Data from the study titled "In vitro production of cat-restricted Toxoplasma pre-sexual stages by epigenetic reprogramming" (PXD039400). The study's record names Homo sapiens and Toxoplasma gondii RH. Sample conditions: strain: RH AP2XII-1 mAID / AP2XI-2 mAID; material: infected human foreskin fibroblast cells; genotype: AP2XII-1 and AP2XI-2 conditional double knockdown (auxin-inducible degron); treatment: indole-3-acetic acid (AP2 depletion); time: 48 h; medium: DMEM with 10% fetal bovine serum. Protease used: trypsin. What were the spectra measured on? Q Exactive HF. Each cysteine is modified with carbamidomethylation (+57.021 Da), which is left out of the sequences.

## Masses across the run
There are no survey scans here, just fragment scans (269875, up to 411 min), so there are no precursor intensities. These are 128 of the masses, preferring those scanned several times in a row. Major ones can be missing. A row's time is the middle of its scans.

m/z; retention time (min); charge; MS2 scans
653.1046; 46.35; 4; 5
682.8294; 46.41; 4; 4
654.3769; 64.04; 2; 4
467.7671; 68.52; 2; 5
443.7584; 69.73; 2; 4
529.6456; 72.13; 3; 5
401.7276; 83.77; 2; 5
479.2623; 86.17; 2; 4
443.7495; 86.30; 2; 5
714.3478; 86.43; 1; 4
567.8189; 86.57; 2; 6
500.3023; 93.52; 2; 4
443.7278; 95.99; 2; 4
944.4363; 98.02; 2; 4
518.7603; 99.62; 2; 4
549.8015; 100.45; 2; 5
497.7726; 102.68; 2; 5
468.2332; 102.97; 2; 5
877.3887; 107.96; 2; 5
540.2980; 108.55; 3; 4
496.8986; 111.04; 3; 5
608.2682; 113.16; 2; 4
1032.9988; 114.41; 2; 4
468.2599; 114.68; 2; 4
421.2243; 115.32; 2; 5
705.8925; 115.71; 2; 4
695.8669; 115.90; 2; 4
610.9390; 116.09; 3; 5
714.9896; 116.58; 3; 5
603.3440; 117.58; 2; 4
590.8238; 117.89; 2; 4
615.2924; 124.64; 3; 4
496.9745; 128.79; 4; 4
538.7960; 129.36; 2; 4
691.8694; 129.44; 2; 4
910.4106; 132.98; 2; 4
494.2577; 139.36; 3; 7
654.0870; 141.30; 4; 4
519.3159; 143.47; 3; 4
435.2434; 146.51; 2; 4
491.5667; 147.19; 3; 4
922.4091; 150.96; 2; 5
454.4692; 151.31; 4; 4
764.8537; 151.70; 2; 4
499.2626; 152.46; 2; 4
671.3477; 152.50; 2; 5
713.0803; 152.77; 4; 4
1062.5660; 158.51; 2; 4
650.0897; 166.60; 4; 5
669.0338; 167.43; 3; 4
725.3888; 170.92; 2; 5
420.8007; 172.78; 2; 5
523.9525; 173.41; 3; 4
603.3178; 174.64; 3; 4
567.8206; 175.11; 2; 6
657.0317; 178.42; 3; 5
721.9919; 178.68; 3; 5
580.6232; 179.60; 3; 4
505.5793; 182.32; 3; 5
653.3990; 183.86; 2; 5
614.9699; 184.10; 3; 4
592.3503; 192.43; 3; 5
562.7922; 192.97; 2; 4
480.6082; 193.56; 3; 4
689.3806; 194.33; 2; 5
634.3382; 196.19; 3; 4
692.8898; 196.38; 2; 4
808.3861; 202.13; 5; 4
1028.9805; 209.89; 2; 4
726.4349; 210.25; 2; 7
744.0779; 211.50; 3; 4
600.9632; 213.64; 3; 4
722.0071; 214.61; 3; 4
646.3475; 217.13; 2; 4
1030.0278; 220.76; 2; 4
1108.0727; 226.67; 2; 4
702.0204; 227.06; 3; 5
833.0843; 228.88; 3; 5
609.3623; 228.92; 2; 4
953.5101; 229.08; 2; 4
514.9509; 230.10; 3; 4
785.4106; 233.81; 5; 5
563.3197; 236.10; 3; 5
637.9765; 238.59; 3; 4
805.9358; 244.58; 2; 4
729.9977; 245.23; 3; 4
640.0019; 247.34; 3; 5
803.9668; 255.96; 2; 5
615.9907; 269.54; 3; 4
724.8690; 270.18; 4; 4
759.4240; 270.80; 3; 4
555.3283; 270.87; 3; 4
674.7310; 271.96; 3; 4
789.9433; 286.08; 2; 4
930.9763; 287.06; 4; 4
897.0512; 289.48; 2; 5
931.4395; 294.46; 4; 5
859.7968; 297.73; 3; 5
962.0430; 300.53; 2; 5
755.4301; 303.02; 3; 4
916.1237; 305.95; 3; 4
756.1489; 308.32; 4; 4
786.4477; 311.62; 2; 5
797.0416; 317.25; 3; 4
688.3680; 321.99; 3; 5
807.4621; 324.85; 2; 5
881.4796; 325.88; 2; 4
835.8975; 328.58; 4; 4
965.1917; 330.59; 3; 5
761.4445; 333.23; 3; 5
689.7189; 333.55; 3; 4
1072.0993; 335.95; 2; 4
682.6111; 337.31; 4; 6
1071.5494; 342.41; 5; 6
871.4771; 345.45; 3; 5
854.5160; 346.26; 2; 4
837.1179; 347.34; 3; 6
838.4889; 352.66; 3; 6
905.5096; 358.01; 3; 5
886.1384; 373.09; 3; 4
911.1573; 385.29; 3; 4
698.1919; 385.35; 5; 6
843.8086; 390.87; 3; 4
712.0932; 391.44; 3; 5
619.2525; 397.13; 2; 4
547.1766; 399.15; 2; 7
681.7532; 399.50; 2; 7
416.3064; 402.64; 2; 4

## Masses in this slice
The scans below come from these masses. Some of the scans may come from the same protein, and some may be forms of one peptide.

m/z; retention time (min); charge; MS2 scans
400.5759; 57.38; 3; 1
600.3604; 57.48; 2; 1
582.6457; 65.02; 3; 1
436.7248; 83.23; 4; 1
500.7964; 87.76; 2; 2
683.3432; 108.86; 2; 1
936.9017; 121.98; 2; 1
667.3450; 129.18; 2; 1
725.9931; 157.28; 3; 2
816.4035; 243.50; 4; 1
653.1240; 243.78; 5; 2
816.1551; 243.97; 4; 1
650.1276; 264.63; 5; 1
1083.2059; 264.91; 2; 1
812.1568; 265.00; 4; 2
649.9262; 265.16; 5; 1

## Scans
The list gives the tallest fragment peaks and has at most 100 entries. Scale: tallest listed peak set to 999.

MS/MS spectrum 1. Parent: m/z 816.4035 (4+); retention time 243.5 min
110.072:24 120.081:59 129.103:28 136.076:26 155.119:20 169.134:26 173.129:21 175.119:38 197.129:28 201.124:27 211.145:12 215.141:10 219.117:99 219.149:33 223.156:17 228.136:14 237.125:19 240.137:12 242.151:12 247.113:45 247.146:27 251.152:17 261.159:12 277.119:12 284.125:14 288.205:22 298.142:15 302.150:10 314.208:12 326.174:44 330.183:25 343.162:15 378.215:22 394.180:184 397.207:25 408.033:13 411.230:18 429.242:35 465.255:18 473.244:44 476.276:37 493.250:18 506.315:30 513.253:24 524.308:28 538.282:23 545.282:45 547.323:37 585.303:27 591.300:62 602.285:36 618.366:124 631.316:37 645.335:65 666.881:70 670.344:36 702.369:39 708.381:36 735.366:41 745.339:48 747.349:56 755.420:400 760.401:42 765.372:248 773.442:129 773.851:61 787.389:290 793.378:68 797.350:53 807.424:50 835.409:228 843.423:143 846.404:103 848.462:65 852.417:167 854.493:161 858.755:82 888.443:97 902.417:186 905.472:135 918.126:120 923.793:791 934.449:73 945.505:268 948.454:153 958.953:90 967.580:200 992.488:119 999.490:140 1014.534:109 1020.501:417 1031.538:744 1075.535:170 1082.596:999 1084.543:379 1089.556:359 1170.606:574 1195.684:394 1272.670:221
Fragment matches: 110.072 imm H, 120.081 imm F, 169.134 internal VP-CO, 175.119 y1, 197.129 internal VP, 215.141 internal TL, 219.117 a2, 219.149 internal VF-CO, 223.156 internal HI-CO, 247.113 b2, 247.146 internal VF, 251.152 internal HI, 277.119 internal EF, 288.205 y2, 326.174 internal PVE, 330.183 b3-CH4SO, 378.215 y7^2, 394.180 b3, 465.255 a4, 473.244 internal PVEF, 476.276 y4, 493.250 b4, 547.323 y5, 602.285 internal PVEFE, 618.366 y6, 666.881 y12^2, 755.420 y7, 854.493 y8, 905.472 y16^2, 923.793 y24^3, 967.580 y9, 1020.501 y18^2, 1075.535 y19-H2O^2, 1082.596 y10, 1084.543 y19^2, 1195.684 y11
Assignment: M(ox)VFVPVEFEKDDDTNFHIDLVHAASTLR with an M+1 precursor
Assignment confidence: confident
From: E1 ubiquitin-activating enzyme (TGRH88_014940, A0A7J6KC41, Toxoplasma gondii)

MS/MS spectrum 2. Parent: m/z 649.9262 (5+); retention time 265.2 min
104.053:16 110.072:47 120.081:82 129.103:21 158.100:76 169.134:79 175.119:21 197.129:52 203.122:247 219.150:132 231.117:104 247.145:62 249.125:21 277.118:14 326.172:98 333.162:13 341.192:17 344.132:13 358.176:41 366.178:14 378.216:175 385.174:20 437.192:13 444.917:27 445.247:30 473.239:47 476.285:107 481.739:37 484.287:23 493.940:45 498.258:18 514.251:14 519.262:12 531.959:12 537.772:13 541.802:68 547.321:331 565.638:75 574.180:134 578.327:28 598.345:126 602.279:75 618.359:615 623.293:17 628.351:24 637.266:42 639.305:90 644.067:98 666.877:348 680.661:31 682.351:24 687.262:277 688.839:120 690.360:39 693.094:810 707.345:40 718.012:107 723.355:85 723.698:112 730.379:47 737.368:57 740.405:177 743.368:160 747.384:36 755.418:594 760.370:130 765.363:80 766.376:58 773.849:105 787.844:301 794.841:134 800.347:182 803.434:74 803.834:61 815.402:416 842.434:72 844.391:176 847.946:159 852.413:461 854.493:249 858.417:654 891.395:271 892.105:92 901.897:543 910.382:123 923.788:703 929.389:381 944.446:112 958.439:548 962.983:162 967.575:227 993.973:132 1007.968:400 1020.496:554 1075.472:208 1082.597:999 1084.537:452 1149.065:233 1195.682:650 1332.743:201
Fragment matches: 104.053 imm M, 110.072 imm H, 120.081 imm F, 169.134 internal VP-CO, 175.119 y1, 197.129 internal VP, 203.122 a2, 219.150 internal VF-CO, 231.117 b2, 247.145 internal VF, 249.125 internal EF-CO, 277.118 internal EF, 326.172 internal PVE, 366.178 internal HID, 378.216 y7^2, 444.917 y12^3, 473.239 internal PVEF, 476.285 y4, 484.287 y9^2, 493.940 y13^3, 531.959 y14^3, 541.802 y10^2, 547.321 y5, 565.638 y15^3, 598.345 y11^2, 602.279 internal PVEFE, 618.359 y6, 666.877 y12^2, 680.661 y18^3, 730.379 internal PVEFEK, 740.405 y13^2, 755.418 y7, 766.376 y20^3, 815.402 y21^3, 847.946 y15^2, 854.493 y8, 858.417 y22^3, 923.788 y24^3, 962.983 y17^2, 967.575 y9, 1020.496 y18^2, 1082.597 y10, 1084.537 y19^2, 1149.065 y20^2, 1195.682 y11, 1332.743 y12
Assignment: MVFVPVEFEKDDDTNFHIDLVHAASTLR
Assignment confidence: confident
From: E1 ubiquitin-activating enzyme (TGRH88_014940, A0A7J6KC41, Toxoplasma gondii)

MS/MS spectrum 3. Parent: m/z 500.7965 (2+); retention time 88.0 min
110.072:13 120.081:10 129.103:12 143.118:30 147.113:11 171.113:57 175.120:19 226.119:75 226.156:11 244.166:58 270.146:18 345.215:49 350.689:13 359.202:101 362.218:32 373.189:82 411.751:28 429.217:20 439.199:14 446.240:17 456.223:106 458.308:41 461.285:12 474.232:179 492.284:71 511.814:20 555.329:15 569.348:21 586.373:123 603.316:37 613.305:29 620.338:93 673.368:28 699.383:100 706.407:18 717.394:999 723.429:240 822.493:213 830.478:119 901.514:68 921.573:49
Fragment matches: 120.081 imm F, 129.103 y1-H2O, 143.118 a2, 147.113 y1, 171.113 b2, 226.119 internal PQ, 226.156 y2-H2O, 244.166 y2, 345.215 y3, 350.689 y6-NH3^2, 359.202 y6^2, 373.189 internal PQF, 474.232 internal PQFT, 492.284 y4, 603.316 y5-NH3, 620.338 y5, 699.383 y6-H2O, 717.394 y6, 830.478 y7, 901.514 y8
Assignment: VAIPQFTPK
Assignment confidence: confident
From: E1 ubiquitin-activating enzyme (TGRH88_014940, A0A7J6KC41, Toxoplasma gondii)

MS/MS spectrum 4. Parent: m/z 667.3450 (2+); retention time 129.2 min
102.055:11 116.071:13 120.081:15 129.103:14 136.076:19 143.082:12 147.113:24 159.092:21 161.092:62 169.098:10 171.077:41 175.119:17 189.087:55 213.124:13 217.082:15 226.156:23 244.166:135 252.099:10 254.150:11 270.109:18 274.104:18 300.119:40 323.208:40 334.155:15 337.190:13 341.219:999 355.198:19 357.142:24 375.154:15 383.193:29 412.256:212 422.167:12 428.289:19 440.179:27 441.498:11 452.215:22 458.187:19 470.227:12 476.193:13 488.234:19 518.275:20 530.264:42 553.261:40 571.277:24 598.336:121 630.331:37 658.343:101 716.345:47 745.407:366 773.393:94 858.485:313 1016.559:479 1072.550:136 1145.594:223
Fragment matches: 102.055 imm E, 120.081 imm F, 129.103 y1-H2O, 147.113 y1, 159.092 imm W, 161.092 a2, 169.098 internal AP, 171.077 b2-H2O, 189.087 b2, 217.082 internal SE, 226.156 y2-H2O, 244.166 y2, 274.104 internal SEG, 300.119 b3-H2O, 323.208 y3-H2O, 334.155 internal FW, 341.219 y3, 357.142 b4-H2O, 375.154 b4, 412.256 y4, 458.187 b5-H2O, 518.275 internal LFWA, 571.277 b6-H2O, 598.336 y5, 658.343 precursor-H2O^2, 745.407 y6, 858.485 y7, 1016.559 y9, 1145.594 y10
Assignment: TSEGTLFWAPPK
Assignment confidence: confident
From: E1 ubiquitin-activating enzyme (TGRH88_014940, A0A7J6KC41, Toxoplasma gondii)

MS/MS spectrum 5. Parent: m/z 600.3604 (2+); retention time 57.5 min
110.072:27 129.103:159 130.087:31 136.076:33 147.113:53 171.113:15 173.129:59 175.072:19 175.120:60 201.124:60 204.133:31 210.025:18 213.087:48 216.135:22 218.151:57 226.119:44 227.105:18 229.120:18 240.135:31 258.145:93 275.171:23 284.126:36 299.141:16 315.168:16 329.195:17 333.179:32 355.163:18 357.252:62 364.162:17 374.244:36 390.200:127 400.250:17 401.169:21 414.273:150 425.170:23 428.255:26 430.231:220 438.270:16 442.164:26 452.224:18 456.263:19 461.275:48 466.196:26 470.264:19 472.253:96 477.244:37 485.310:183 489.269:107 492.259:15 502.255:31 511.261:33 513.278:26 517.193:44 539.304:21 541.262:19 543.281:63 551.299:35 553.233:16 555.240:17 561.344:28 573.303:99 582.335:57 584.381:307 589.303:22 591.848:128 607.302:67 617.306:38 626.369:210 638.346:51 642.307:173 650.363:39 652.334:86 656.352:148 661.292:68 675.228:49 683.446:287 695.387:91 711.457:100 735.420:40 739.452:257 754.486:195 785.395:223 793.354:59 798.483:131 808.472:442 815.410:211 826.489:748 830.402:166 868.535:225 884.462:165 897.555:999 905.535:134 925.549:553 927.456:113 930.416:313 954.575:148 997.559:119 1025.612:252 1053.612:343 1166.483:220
Fragment matches: 129.103 y1-H2O, 130.087 y1-NH3, 147.113 y1, 258.145 y2-NH3, 275.171 y2, 315.168 internal SVQ, 374.244 y3, 428.255 y8-H2O^2, 456.263 b4, 461.275 y4, 513.278 b5, 591.848 precursor-NH3^2, 626.369 b6, 711.457 a7, 739.452 b7, 798.483 a8, 808.472 b8-H2O, 826.489 b8, 897.555 a9, 925.549 b9, 1025.612 a10, 1053.612 b10
Assignment: LRGEGILSVQK
Assignment confidence: confident
From: E1 ubiquitin-activating enzyme (TGRH88_014940, A0A7J6KC41, Toxoplasma gondii)
Probably mixed in: DSENAVVAGPLK [z=2] - 357.252 y3, 414.273 y4, 485.310 y5, 517.193 b5, 584.381 y6, 683.446 y7, 754.486 y8, 868.535 y9

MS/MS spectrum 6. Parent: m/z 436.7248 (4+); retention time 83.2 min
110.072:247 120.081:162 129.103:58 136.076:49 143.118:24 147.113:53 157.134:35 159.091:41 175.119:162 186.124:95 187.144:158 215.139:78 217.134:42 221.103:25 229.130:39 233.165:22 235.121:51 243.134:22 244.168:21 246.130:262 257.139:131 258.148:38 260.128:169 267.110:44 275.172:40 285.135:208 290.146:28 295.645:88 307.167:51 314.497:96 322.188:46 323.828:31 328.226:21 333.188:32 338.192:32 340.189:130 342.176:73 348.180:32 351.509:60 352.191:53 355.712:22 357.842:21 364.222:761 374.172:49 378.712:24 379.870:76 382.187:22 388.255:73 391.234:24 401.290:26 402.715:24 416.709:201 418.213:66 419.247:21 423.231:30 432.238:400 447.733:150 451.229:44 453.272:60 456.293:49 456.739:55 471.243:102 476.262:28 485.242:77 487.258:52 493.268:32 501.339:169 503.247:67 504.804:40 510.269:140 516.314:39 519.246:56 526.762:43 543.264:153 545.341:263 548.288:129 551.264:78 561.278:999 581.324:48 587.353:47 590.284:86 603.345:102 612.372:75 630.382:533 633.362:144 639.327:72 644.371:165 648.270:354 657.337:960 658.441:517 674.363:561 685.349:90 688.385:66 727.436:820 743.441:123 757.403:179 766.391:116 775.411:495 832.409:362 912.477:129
Fragment matches: 110.072 imm H, 120.081 imm F, 159.091 imm W, 175.119 y1, 187.144 internal TI-CO, 215.139 internal TI, 229.130 y2-NH3, 235.121 internal PH, 243.134 internal IE, 257.139 a2, 260.128 b4^2, 267.110 internal EH, 285.135 b2, 295.645 b5^2, 322.188 internal HAI, 323.828 b8^3, 352.191 b6^2, 382.187 b3, 416.709 b7^2, 432.238 y3, 447.733 y7-H2O^2, 451.229 internal HAIE, 456.739 y7^2, 485.242 b8^2, 487.258 y12^3, 519.246 b4, 526.762 b9-H2O^2, 543.264 y4-H2O, 561.278 y4, 590.284 b5, 657.337 y5-NH3, 674.363 y5, 685.349 b6-H2O, 757.403 y6-H2O, 775.411 y6, 832.409 b7, 912.477 y7
Assignment: HFPHAIEHTIEWAR
Assignment confidence: confident
From: E1 ubiquitin-activating enzyme (TGRH88_014940, A0A7J6KC41, Toxoplasma gondii)

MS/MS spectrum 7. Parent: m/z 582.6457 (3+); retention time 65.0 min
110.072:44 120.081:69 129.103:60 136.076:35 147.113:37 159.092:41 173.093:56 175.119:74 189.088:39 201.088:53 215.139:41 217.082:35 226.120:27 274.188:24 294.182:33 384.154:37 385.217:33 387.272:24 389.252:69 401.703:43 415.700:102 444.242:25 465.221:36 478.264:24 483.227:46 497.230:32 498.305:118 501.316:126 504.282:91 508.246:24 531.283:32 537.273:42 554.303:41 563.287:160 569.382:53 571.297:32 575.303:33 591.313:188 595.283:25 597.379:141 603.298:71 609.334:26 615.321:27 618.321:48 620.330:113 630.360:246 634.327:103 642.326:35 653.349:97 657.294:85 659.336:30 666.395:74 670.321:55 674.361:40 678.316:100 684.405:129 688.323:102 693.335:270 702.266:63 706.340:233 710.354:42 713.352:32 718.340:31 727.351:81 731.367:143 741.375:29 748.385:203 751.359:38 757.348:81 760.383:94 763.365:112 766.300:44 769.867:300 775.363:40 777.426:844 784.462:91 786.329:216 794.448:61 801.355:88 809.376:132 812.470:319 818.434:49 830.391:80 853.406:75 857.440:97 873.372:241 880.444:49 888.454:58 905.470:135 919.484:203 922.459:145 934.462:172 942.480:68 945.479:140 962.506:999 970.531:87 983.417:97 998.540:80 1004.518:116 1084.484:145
Fragment matches: 129.103 y1-H2O, 147.113 y1, 159.092 imm W, 385.217 b3, 498.305 b4, 569.382 a5, 597.379 b5, 603.298 y5-NH3, 620.330 y5, 666.395 b6-H2O, 684.405 b6, 731.367 y6-NH3, 741.375 b12-NH3^2, 748.385 y6, 794.448 b7-H2O, 812.470 b7, 934.462 y7, 998.540 b8
Assignment: IRDLVSQWQDKETK
Assignment confidence: confident
From: E1 ubiquitin-activating enzyme (TGRH88_014940, A0A7J6KC41, Toxoplasma gondii)
Probably mixed in: AEGQFENIVR [z=2] - 175.119 y1, 201.088 b2, 274.188 y2, 387.272 y3, 501.316 y4, 630.360 y5, 777.426 y6, 962.506 y8

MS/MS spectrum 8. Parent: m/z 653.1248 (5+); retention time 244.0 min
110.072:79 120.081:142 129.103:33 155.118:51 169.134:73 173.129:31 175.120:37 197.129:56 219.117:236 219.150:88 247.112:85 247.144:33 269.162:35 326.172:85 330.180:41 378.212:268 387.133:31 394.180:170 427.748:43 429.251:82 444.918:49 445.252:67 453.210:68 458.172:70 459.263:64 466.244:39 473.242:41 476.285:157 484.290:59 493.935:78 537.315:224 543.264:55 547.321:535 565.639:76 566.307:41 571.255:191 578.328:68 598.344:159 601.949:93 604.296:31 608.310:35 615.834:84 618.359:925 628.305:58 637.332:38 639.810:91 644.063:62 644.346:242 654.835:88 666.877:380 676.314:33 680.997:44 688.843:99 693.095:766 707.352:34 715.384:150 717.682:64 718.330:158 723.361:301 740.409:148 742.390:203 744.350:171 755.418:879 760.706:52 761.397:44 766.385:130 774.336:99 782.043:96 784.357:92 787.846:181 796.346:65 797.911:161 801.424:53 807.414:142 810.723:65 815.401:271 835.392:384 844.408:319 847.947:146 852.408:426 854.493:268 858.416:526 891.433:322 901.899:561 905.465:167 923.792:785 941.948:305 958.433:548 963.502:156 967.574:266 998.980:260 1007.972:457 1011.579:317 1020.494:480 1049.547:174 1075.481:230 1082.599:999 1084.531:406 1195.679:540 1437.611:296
Against scan 2, the neutral mass is about 15.99 Da heavier. Recurring here: that scan's y15^2, y15^3, y18^2, y19^2, y20^3, y21^3, y22^3 and y24^3. Moved by the same mass: that scan's b2 to 247.112.
Fragment matches: 110.072 imm H, 120.081 imm F, 169.134 internal VP-CO, 175.120 y1, 197.129 internal VP, 219.117 a2, 219.150 internal VF-CO, 247.112 b2, 247.144 internal VF, 326.172 internal PVE, 330.180 b3-CH4SO, 378.212 y7^2, 394.180 b3, 427.748 y8^2, 429.251 b4-CH4SO, 444.918 y12^3, 445.252 y12^3 13C, 459.263 y4-NH3, 473.242 internal PVEF, 476.285 y4, 484.290 y9^2, 493.935 y13^3, 547.321 y5, 565.639 y15^3, 598.344 y11^2, 618.359 y6, 666.877 y12^2, 718.330 b12-NH3^2, 723.361 y19^3, 740.409 y13^2, 755.418 y7, 766.385 y20^3, 784.357 b13^2, 815.401 y21^3, 847.947 y15^2, 854.493 y8, 858.416 y22^3, 891.433 y23^3, 905.465 y16^2, 923.792 y24^3, 967.574 y9, 1020.494 y18^2, 1082.599 y10, 1084.531 y19^2, 1195.679 y11
Assignment: M(ox)VFVPVEFEKDDDTNFHIDLVHAASTLR
Assignment confidence: confident
From: E1 ubiquitin-activating enzyme (TGRH88_014940, A0A7J6KC41, Toxoplasma gondii)

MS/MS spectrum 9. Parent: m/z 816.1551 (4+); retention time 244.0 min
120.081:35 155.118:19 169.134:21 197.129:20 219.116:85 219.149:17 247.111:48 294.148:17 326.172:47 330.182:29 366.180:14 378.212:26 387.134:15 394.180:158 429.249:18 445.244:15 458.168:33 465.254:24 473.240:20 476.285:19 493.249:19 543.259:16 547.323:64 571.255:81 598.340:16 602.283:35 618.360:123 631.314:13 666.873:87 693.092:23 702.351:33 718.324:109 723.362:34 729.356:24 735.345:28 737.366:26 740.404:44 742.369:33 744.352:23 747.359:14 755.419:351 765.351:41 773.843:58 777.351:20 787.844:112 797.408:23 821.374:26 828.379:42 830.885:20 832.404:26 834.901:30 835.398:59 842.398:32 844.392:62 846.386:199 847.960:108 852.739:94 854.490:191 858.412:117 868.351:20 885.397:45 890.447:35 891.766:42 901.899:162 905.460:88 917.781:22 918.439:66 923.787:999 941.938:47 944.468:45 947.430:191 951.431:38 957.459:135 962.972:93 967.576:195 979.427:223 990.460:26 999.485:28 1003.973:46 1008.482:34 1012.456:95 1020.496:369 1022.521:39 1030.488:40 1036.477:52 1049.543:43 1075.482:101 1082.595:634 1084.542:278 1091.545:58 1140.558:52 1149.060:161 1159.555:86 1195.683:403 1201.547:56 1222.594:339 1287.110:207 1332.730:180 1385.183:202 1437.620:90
The same neutral mass as scan 8, in a different charge state and at about the same time. Recurring here: scan 8's y13^2, y15^2, y16^2, y18^2, y19^2, y19^3, y22^3 and y24^3.
Fragment matches: 120.081 imm F, 169.134 internal VP-CO, 197.129 internal VP, 219.116 a2, 247.111 b2, 326.172 internal PVE, 330.182 b3-CH4SO, 366.180 a3, 378.212 y7^2, 394.180 b3, 429.249 b4-CH4SO, 465.254 a4, 473.240 internal PVEF, 476.285 y4, 493.249 b4, 547.323 y5, 598.340 y11^2, 602.283 internal PVEFE, 618.360 y6, 666.873 y12^2, 718.324 b12-NH3^2, 723.362 y19^3, 740.404 y13^2, 755.419 y7, 847.960 y15^2, 854.490 y8, 858.412 y22^3, 905.460 y16^2, 923.787 y24^3, 962.972 y17^2, 967.576 y9, 1020.496 y18^2, 1082.595 y10, 1084.542 y19^2, 1140.558 y20-NH3^2, 1149.060 y20^2, 1195.683 y11, 1287.110 y22^2, 1332.730 y12, 1385.183 y24^2
Assignment: M(ox)VFVPVEFEKDDDTNFHIDLVHAASTLR
Assignment confidence: confident
From: E1 ubiquitin-activating enzyme (TGRH88_014940, A0A7J6KC41, Toxoplasma gondii)

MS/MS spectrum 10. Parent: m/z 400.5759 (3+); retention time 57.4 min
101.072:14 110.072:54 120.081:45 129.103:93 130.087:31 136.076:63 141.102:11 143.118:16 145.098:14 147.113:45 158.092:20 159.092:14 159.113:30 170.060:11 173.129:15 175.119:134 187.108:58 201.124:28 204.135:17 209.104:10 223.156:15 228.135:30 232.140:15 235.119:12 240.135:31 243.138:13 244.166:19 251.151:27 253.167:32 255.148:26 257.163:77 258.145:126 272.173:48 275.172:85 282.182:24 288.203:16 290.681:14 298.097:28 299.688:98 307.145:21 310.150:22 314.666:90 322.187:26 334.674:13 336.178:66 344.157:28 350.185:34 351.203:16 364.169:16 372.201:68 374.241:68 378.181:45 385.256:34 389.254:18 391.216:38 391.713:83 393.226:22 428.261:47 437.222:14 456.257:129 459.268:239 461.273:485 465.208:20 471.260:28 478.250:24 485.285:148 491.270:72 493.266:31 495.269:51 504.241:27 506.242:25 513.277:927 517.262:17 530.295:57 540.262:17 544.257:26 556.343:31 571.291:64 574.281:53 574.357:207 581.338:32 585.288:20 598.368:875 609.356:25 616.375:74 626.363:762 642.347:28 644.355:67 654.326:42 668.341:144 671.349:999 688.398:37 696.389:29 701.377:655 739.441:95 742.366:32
The same neutral mass as scan 5, in a different charge state and at about the same time. The peaks in common include scan 5's b4, b5, b6, b7, y1, y2, y3 and y4.
Fragment matches: 101.072 imm Q, 129.103 y1-H2O, 130.087 y1-NH3, 147.113 y1, 253.167 b2-NH3, 257.163 y2-H2O, 258.145 y2-NH3, 275.172 y2, 374.241 y3, 428.261 a4, 456.257 b4, 461.273 y4, 485.285 a5, 495.269 b5-H2O, 513.277 b5, 556.343 y5-H2O, 574.357 y5, 598.368 a6, 626.363 b6, 739.441 b7
Assignment: LRGEGILSVQK
Assignment confidence: confident
From: E1 ubiquitin-activating enzyme (TGRH88_014940, A0A7J6KC41, Toxoplasma gondii)

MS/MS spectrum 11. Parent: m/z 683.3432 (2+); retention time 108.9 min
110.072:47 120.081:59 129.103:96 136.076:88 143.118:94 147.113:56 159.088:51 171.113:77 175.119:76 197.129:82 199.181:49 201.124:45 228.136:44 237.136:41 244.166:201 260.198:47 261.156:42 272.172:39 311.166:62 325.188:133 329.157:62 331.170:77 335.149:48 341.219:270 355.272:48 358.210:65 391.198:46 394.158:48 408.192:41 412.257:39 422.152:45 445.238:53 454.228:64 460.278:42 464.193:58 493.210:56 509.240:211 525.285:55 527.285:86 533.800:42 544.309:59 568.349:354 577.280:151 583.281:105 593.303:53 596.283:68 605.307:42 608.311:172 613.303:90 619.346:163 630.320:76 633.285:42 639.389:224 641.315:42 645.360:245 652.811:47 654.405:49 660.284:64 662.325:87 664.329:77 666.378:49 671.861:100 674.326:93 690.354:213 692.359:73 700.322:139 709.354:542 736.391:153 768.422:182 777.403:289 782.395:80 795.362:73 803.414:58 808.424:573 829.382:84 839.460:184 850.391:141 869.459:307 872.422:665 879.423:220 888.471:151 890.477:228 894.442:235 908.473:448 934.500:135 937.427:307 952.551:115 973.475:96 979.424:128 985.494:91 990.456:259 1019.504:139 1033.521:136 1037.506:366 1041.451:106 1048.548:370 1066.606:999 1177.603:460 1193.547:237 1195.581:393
Compared with scan 4, the neutral mass is about 32.00 Da heavier. The peaks in common include that scan's y1, y2, y3 and y4. Shifted by that mass: that scan's y5 to 630.320, y7 to 890.477, y9 to 1048.548.
Fragment matches: 120.081 imm F, 129.103 y1-H2O, 147.113 y1, 244.166 y2, 341.219 y3, 412.257 y4, 613.303 y5-NH3, 630.320 y5, 890.477 y7, 1048.548 y9
Assignment: TSEGTLFW(diox)APPK
Assignment confidence: leaning
From: E1 ubiquitin-activating enzyme (TGRH88_014940, A0A7J6KC41, Toxoplasma gondii), if the peptide is right

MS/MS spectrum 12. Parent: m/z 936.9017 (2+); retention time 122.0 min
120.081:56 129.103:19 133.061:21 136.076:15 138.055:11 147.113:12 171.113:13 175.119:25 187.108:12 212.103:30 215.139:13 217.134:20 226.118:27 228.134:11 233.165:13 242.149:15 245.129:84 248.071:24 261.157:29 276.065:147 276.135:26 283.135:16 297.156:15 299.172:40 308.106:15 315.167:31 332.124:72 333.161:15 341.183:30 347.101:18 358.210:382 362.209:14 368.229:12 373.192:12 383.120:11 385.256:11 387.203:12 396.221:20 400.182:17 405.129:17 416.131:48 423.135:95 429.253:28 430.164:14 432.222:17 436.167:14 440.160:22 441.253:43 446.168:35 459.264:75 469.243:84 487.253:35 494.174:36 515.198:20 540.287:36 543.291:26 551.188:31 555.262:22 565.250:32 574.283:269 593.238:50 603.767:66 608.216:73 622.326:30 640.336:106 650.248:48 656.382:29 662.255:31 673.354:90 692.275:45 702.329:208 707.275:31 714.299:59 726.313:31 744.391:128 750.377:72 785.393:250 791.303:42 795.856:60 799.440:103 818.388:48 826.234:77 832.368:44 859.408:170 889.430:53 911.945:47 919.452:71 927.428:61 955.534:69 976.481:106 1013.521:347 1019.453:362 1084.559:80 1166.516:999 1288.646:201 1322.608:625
Fragment matches: 120.081 imm F, 129.103 y1-H2O, 147.113 y1, 171.113 internal AV, 187.108 internal VS, 212.103 internal PN, 248.071 a2, 261.157 y2, 276.065 b2, 276.135 internal FQ, 308.106 internal CF, 341.183 y3-NH3, 347.101 internal CDA, 358.210 y3, 405.129 b3-H2O, 423.135 b3, 432.222 internal FQGV, 436.167 internal CFQ, 469.243 y4-H2O, 487.253 y4, 494.174 internal FCDA, 551.188 b4, 574.283 y5, 608.216 b5, 673.354 y6, 707.275 b6, 744.391 y7, 859.408 y8, 1019.453 y9, 1166.516 y10, 1322.608 y12
Assignment: DCFQGVFCDAVSEPNK
Assignment confidence: confident
From: E1 ubiquitin-activating enzyme (TGRH88_014940, A0A7J6KC41, Toxoplasma gondii)

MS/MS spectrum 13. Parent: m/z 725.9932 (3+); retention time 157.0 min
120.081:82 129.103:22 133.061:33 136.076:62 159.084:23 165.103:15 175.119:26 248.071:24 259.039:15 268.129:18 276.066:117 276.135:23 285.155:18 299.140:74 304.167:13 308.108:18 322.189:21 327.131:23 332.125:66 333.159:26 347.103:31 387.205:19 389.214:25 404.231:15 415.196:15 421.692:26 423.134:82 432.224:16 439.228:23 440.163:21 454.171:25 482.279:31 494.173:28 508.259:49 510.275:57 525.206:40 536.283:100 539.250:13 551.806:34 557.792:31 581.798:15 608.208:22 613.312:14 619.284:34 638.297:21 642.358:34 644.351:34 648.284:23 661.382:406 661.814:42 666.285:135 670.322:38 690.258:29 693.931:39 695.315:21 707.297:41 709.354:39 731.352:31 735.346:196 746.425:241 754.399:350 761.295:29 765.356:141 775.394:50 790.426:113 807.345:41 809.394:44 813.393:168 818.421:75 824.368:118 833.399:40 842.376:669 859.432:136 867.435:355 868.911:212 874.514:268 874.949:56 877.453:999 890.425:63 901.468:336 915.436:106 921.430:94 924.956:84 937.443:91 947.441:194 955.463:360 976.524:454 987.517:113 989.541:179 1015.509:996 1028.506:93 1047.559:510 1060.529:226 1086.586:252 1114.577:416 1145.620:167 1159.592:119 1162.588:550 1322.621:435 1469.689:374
Relative to scan 12, this peptide measures about 303.17 Da heavier. Shared peaks include that scan's b2 and b3. Moved by the same mass: that scan's y3 to 661.382 (y5 here), y4 to 790.426 (y6 here), y5 to 877.453 (y7 here), y6 to 976.524 (y8 here), y7 to 1047.559 (y9 here).
Fragment matches: 120.081 imm F, 175.119 y1, 248.071 a2, 276.066 b2, 285.155 internal QGV, 304.167 internal GVF, 322.189 y2, 333.159 internal FQG, 347.103 internal CDA, 387.205 y6-NH3^2, 423.134 b3, 432.224 internal FQGV, 439.228 y7^2, 494.173 internal FCDA, 581.798 y10^2, 644.351 y5-NH3, 661.382 y5, 661.814 y11^2, 690.258 b6-NH3, 735.346 y12^2, 790.426 y6, 813.393 y14^2, 868.911 y15-NH3^2, 877.453 y7, 976.524 y8, 1047.559 y9, 1162.588 y10, 1322.621 y11, 1469.689 y12
Assignment: DCFQGVFCDAVSEPNKFR
Assignment confidence: confident
From: E1 ubiquitin-activating enzyme (TGRH88_014940, A0A7J6KC41, Toxoplasma gondii)

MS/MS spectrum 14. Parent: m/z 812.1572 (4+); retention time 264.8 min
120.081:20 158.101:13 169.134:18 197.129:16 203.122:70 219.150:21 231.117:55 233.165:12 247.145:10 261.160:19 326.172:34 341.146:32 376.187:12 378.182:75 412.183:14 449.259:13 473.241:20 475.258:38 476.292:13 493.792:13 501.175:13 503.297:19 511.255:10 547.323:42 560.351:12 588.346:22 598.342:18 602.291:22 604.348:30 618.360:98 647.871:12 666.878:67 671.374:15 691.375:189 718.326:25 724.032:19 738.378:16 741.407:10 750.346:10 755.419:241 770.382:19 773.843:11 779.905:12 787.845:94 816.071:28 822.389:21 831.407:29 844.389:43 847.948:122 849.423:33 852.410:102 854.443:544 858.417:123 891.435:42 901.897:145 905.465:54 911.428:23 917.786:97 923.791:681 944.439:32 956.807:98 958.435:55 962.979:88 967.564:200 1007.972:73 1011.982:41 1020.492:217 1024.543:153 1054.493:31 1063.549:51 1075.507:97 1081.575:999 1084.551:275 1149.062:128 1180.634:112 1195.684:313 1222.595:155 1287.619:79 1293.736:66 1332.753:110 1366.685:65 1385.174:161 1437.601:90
The same neutral mass as scan 2, in a different charge state and at about the same time. The peaks in common include scan 2's y12^2, y15^2, y17^2, y18^2, y19^2, y20^2, y22^3 and y24^3.
Fragment matches: 120.081 imm F, 169.134 internal VP-CO, 197.129 internal VP, 203.122 a2, 219.150 internal VF-CO, 231.117 b2, 247.145 internal VF, 326.172 internal PVE, 376.187 internal VEF, 378.182 b3, 473.241 internal PVEF, 476.292 y4, 547.323 y5, 598.342 y11^2, 618.360 y6, 666.878 y12^2, 738.378 y7-NH3, 755.419 y7, 847.948 y15^2, 858.417 y22^3, 891.435 y23^3, 905.465 y16^2, 923.791 y24^3, 956.807 y25^3, 962.979 y17^2, 967.564 y9, 1011.982 y18-NH3^2, 1020.492 y18^2, 1084.551 y19^2, 1149.062 y20^2, 1195.684 y11, 1222.595 y21^2, 1332.753 y12, 1385.174 y24^2
Assignment: MVFVPVEFEKDDDTNFHIDLVHAASTLR
Assignment confidence: confident
From: E1 ubiquitin-activating enzyme (TGRH88_014940, A0A7J6KC41, Toxoplasma gondii)

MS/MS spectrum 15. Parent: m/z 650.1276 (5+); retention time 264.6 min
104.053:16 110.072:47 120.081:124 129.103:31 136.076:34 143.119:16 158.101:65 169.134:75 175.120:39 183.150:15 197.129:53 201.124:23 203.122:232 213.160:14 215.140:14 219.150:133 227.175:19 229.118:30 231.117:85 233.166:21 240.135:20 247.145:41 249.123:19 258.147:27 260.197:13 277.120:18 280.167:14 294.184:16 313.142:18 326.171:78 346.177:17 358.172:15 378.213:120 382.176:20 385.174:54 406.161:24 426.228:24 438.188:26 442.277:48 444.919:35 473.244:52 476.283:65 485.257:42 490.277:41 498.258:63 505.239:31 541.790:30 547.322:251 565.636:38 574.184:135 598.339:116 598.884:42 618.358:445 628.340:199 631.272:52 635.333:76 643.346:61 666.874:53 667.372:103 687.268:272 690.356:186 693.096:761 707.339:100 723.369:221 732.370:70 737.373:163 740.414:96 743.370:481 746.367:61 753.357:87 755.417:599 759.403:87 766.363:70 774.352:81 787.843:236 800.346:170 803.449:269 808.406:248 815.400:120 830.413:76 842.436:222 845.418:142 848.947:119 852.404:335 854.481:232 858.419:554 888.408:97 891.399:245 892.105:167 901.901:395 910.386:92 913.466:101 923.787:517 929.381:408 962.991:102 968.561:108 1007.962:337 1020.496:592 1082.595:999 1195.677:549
Fragment matches: 104.053 imm M, 110.072 imm H, 120.081 imm F, 169.134 internal VP-CO, 175.120 y1, 197.129 internal VP, 201.124 internal VE-CO, 203.122 a2, 213.160 internal LV, 215.140 internal TL, 219.150 internal VF-CO, 229.118 internal VE, 231.117 b2, 240.135 internal EK-H2O, 247.145 internal VF, 249.123 internal EF-CO, 258.147 internal EK, 277.120 internal EF, 326.171 internal PVE, 378.213 y7^2, 406.161 internal EFE, 444.919 y12^3, 476.283 y4, 547.322 y5, 565.636 y15^3, 598.339 y11^2, 618.358 y6, 666.874 y12^2, 667.372 y12^2 13C, 723.369 y19^3, 740.414 y13^2, 755.417 y7, 815.400 y21^3, 854.481 y8, 858.419 y22^3, 923.787 y24^3, 962.991 y17^2, 1020.496 y18^2, 1082.595 y10, 1195.677 y11
Assignment: MVFVPVEFEKDDDTNFHIDLVHAASTLR with an M+1 precursor
Assignment confidence: confident
From: E1 ubiquitin-activating enzyme (TGRH88_014940, A0A7J6KC41, Toxoplasma gondii)

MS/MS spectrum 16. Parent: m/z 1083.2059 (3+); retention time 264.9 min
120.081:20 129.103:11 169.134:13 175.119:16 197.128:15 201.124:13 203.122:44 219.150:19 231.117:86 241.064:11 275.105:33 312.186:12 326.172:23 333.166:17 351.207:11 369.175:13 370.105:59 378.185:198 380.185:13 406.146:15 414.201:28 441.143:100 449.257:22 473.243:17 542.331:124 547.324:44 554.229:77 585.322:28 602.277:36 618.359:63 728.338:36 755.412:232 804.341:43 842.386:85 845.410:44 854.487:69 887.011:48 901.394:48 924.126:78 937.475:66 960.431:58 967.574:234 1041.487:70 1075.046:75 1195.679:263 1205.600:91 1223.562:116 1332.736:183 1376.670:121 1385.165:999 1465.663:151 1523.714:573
Fragment matches: 120.081 imm F, 169.134 internal VP-CO, 175.119 y1, 197.128 internal VP, 203.122 a2, 231.117 b2, 326.172 internal PVE, 378.185 b3, 473.243 internal PVEF, 547.324 y5, 618.359 y6, 755.412 y7, 854.487 y8, 967.574 y9, 1195.679 y11, 1332.736 y12, 1376.670 b24-H2O^2, 1385.165 y24^2
Assignment: MVFVPVEFEKDDDTNFHIDLVHAASTLR with an M+2 precursor
Assignment confidence: fairly confident
From: E1 ubiquitin-activating enzyme (TGRH88_014940, A0A7J6KC41, Toxoplasma gondii)

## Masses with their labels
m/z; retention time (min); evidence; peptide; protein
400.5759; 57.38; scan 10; LRGEGILSVQK; E1 ubiquitin-activating enzyme (A0A7J6KC41)
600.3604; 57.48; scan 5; LRGEGILSVQK; E1 ubiquitin-activating enzyme (A0A7J6KC41)
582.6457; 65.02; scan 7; IRDLVSQWQDKETK; E1 ubiquitin-activating enzyme (A0A7J6KC41)
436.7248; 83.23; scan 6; HFPHAIEHTIEWAR; E1 ubiquitin-activating enzyme (A0A7J6KC41)
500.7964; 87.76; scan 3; VAIPQFTPK; E1 ubiquitin-activating enzyme (A0A7J6KC41)
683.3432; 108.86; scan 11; TSEGTLFW(diox)APPK (uncertain); E1 ubiquitin-activating enzyme (A0A7J6KC41), if the peptide is right
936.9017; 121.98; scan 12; DCFQGVFCDAVSEPNK; E1 ubiquitin-activating enzyme (A0A7J6KC41)
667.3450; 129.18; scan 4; TSEGTLFWAPPK; E1 ubiquitin-activating enzyme (A0A7J6KC41)
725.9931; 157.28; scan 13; DCFQGVFCDAVSEPNKFR; E1 ubiquitin-activating enzyme (A0A7J6KC41)
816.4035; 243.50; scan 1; M(ox)VFVPVEFEKDDDTNFHIDLVHAASTLR with an M+1 precursor; E1 ubiquitin-activating enzyme (A0A7J6KC41)
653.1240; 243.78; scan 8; M(ox)VFVPVEFEKDDDTNFHIDLVHAASTLR; E1 ubiquitin-activating enzyme (A0A7J6KC41)
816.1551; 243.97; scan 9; M(ox)VFVPVEFEKDDDTNFHIDLVHAASTLR; E1 ubiquitin-activating enzyme (A0A7J6KC41)
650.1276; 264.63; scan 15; MVFVPVEFEKDDDTNFHIDLVHAASTLR with an M+1 precursor; E1 ubiquitin-activating enzyme (A0A7J6KC41)
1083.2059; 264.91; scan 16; MVFVPVEFEKDDDTNFHIDLVHAASTLR with an M+2 precursor; E1 ubiquitin-activating enzyme (A0A7J6KC41)
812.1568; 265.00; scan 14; MVFVPVEFEKDDDTNFHIDLVHAASTLR; E1 ubiquitin-activating enzyme (A0A7J6KC41)
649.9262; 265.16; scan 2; MVFVPVEFEKDDDTNFHIDLVHAASTLR; E1 ubiquitin-activating enzyme (A0A7J6KC41)

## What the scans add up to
- Scans 1, 2, 3, 4, 5, 6, 7, 8, 9, 10, 12, 13, 14, 15 and 16: 8 peptides of E1 ubiquitin-activating enzyme (TGRH88_014940, A0A7J6KC41, Toxoplasma gondii). These scans cover residues 638-669, 679-689, 695-708, 747-758, 806-814 and 870-897 of its 1092 residues. Scan 11 may belong here too.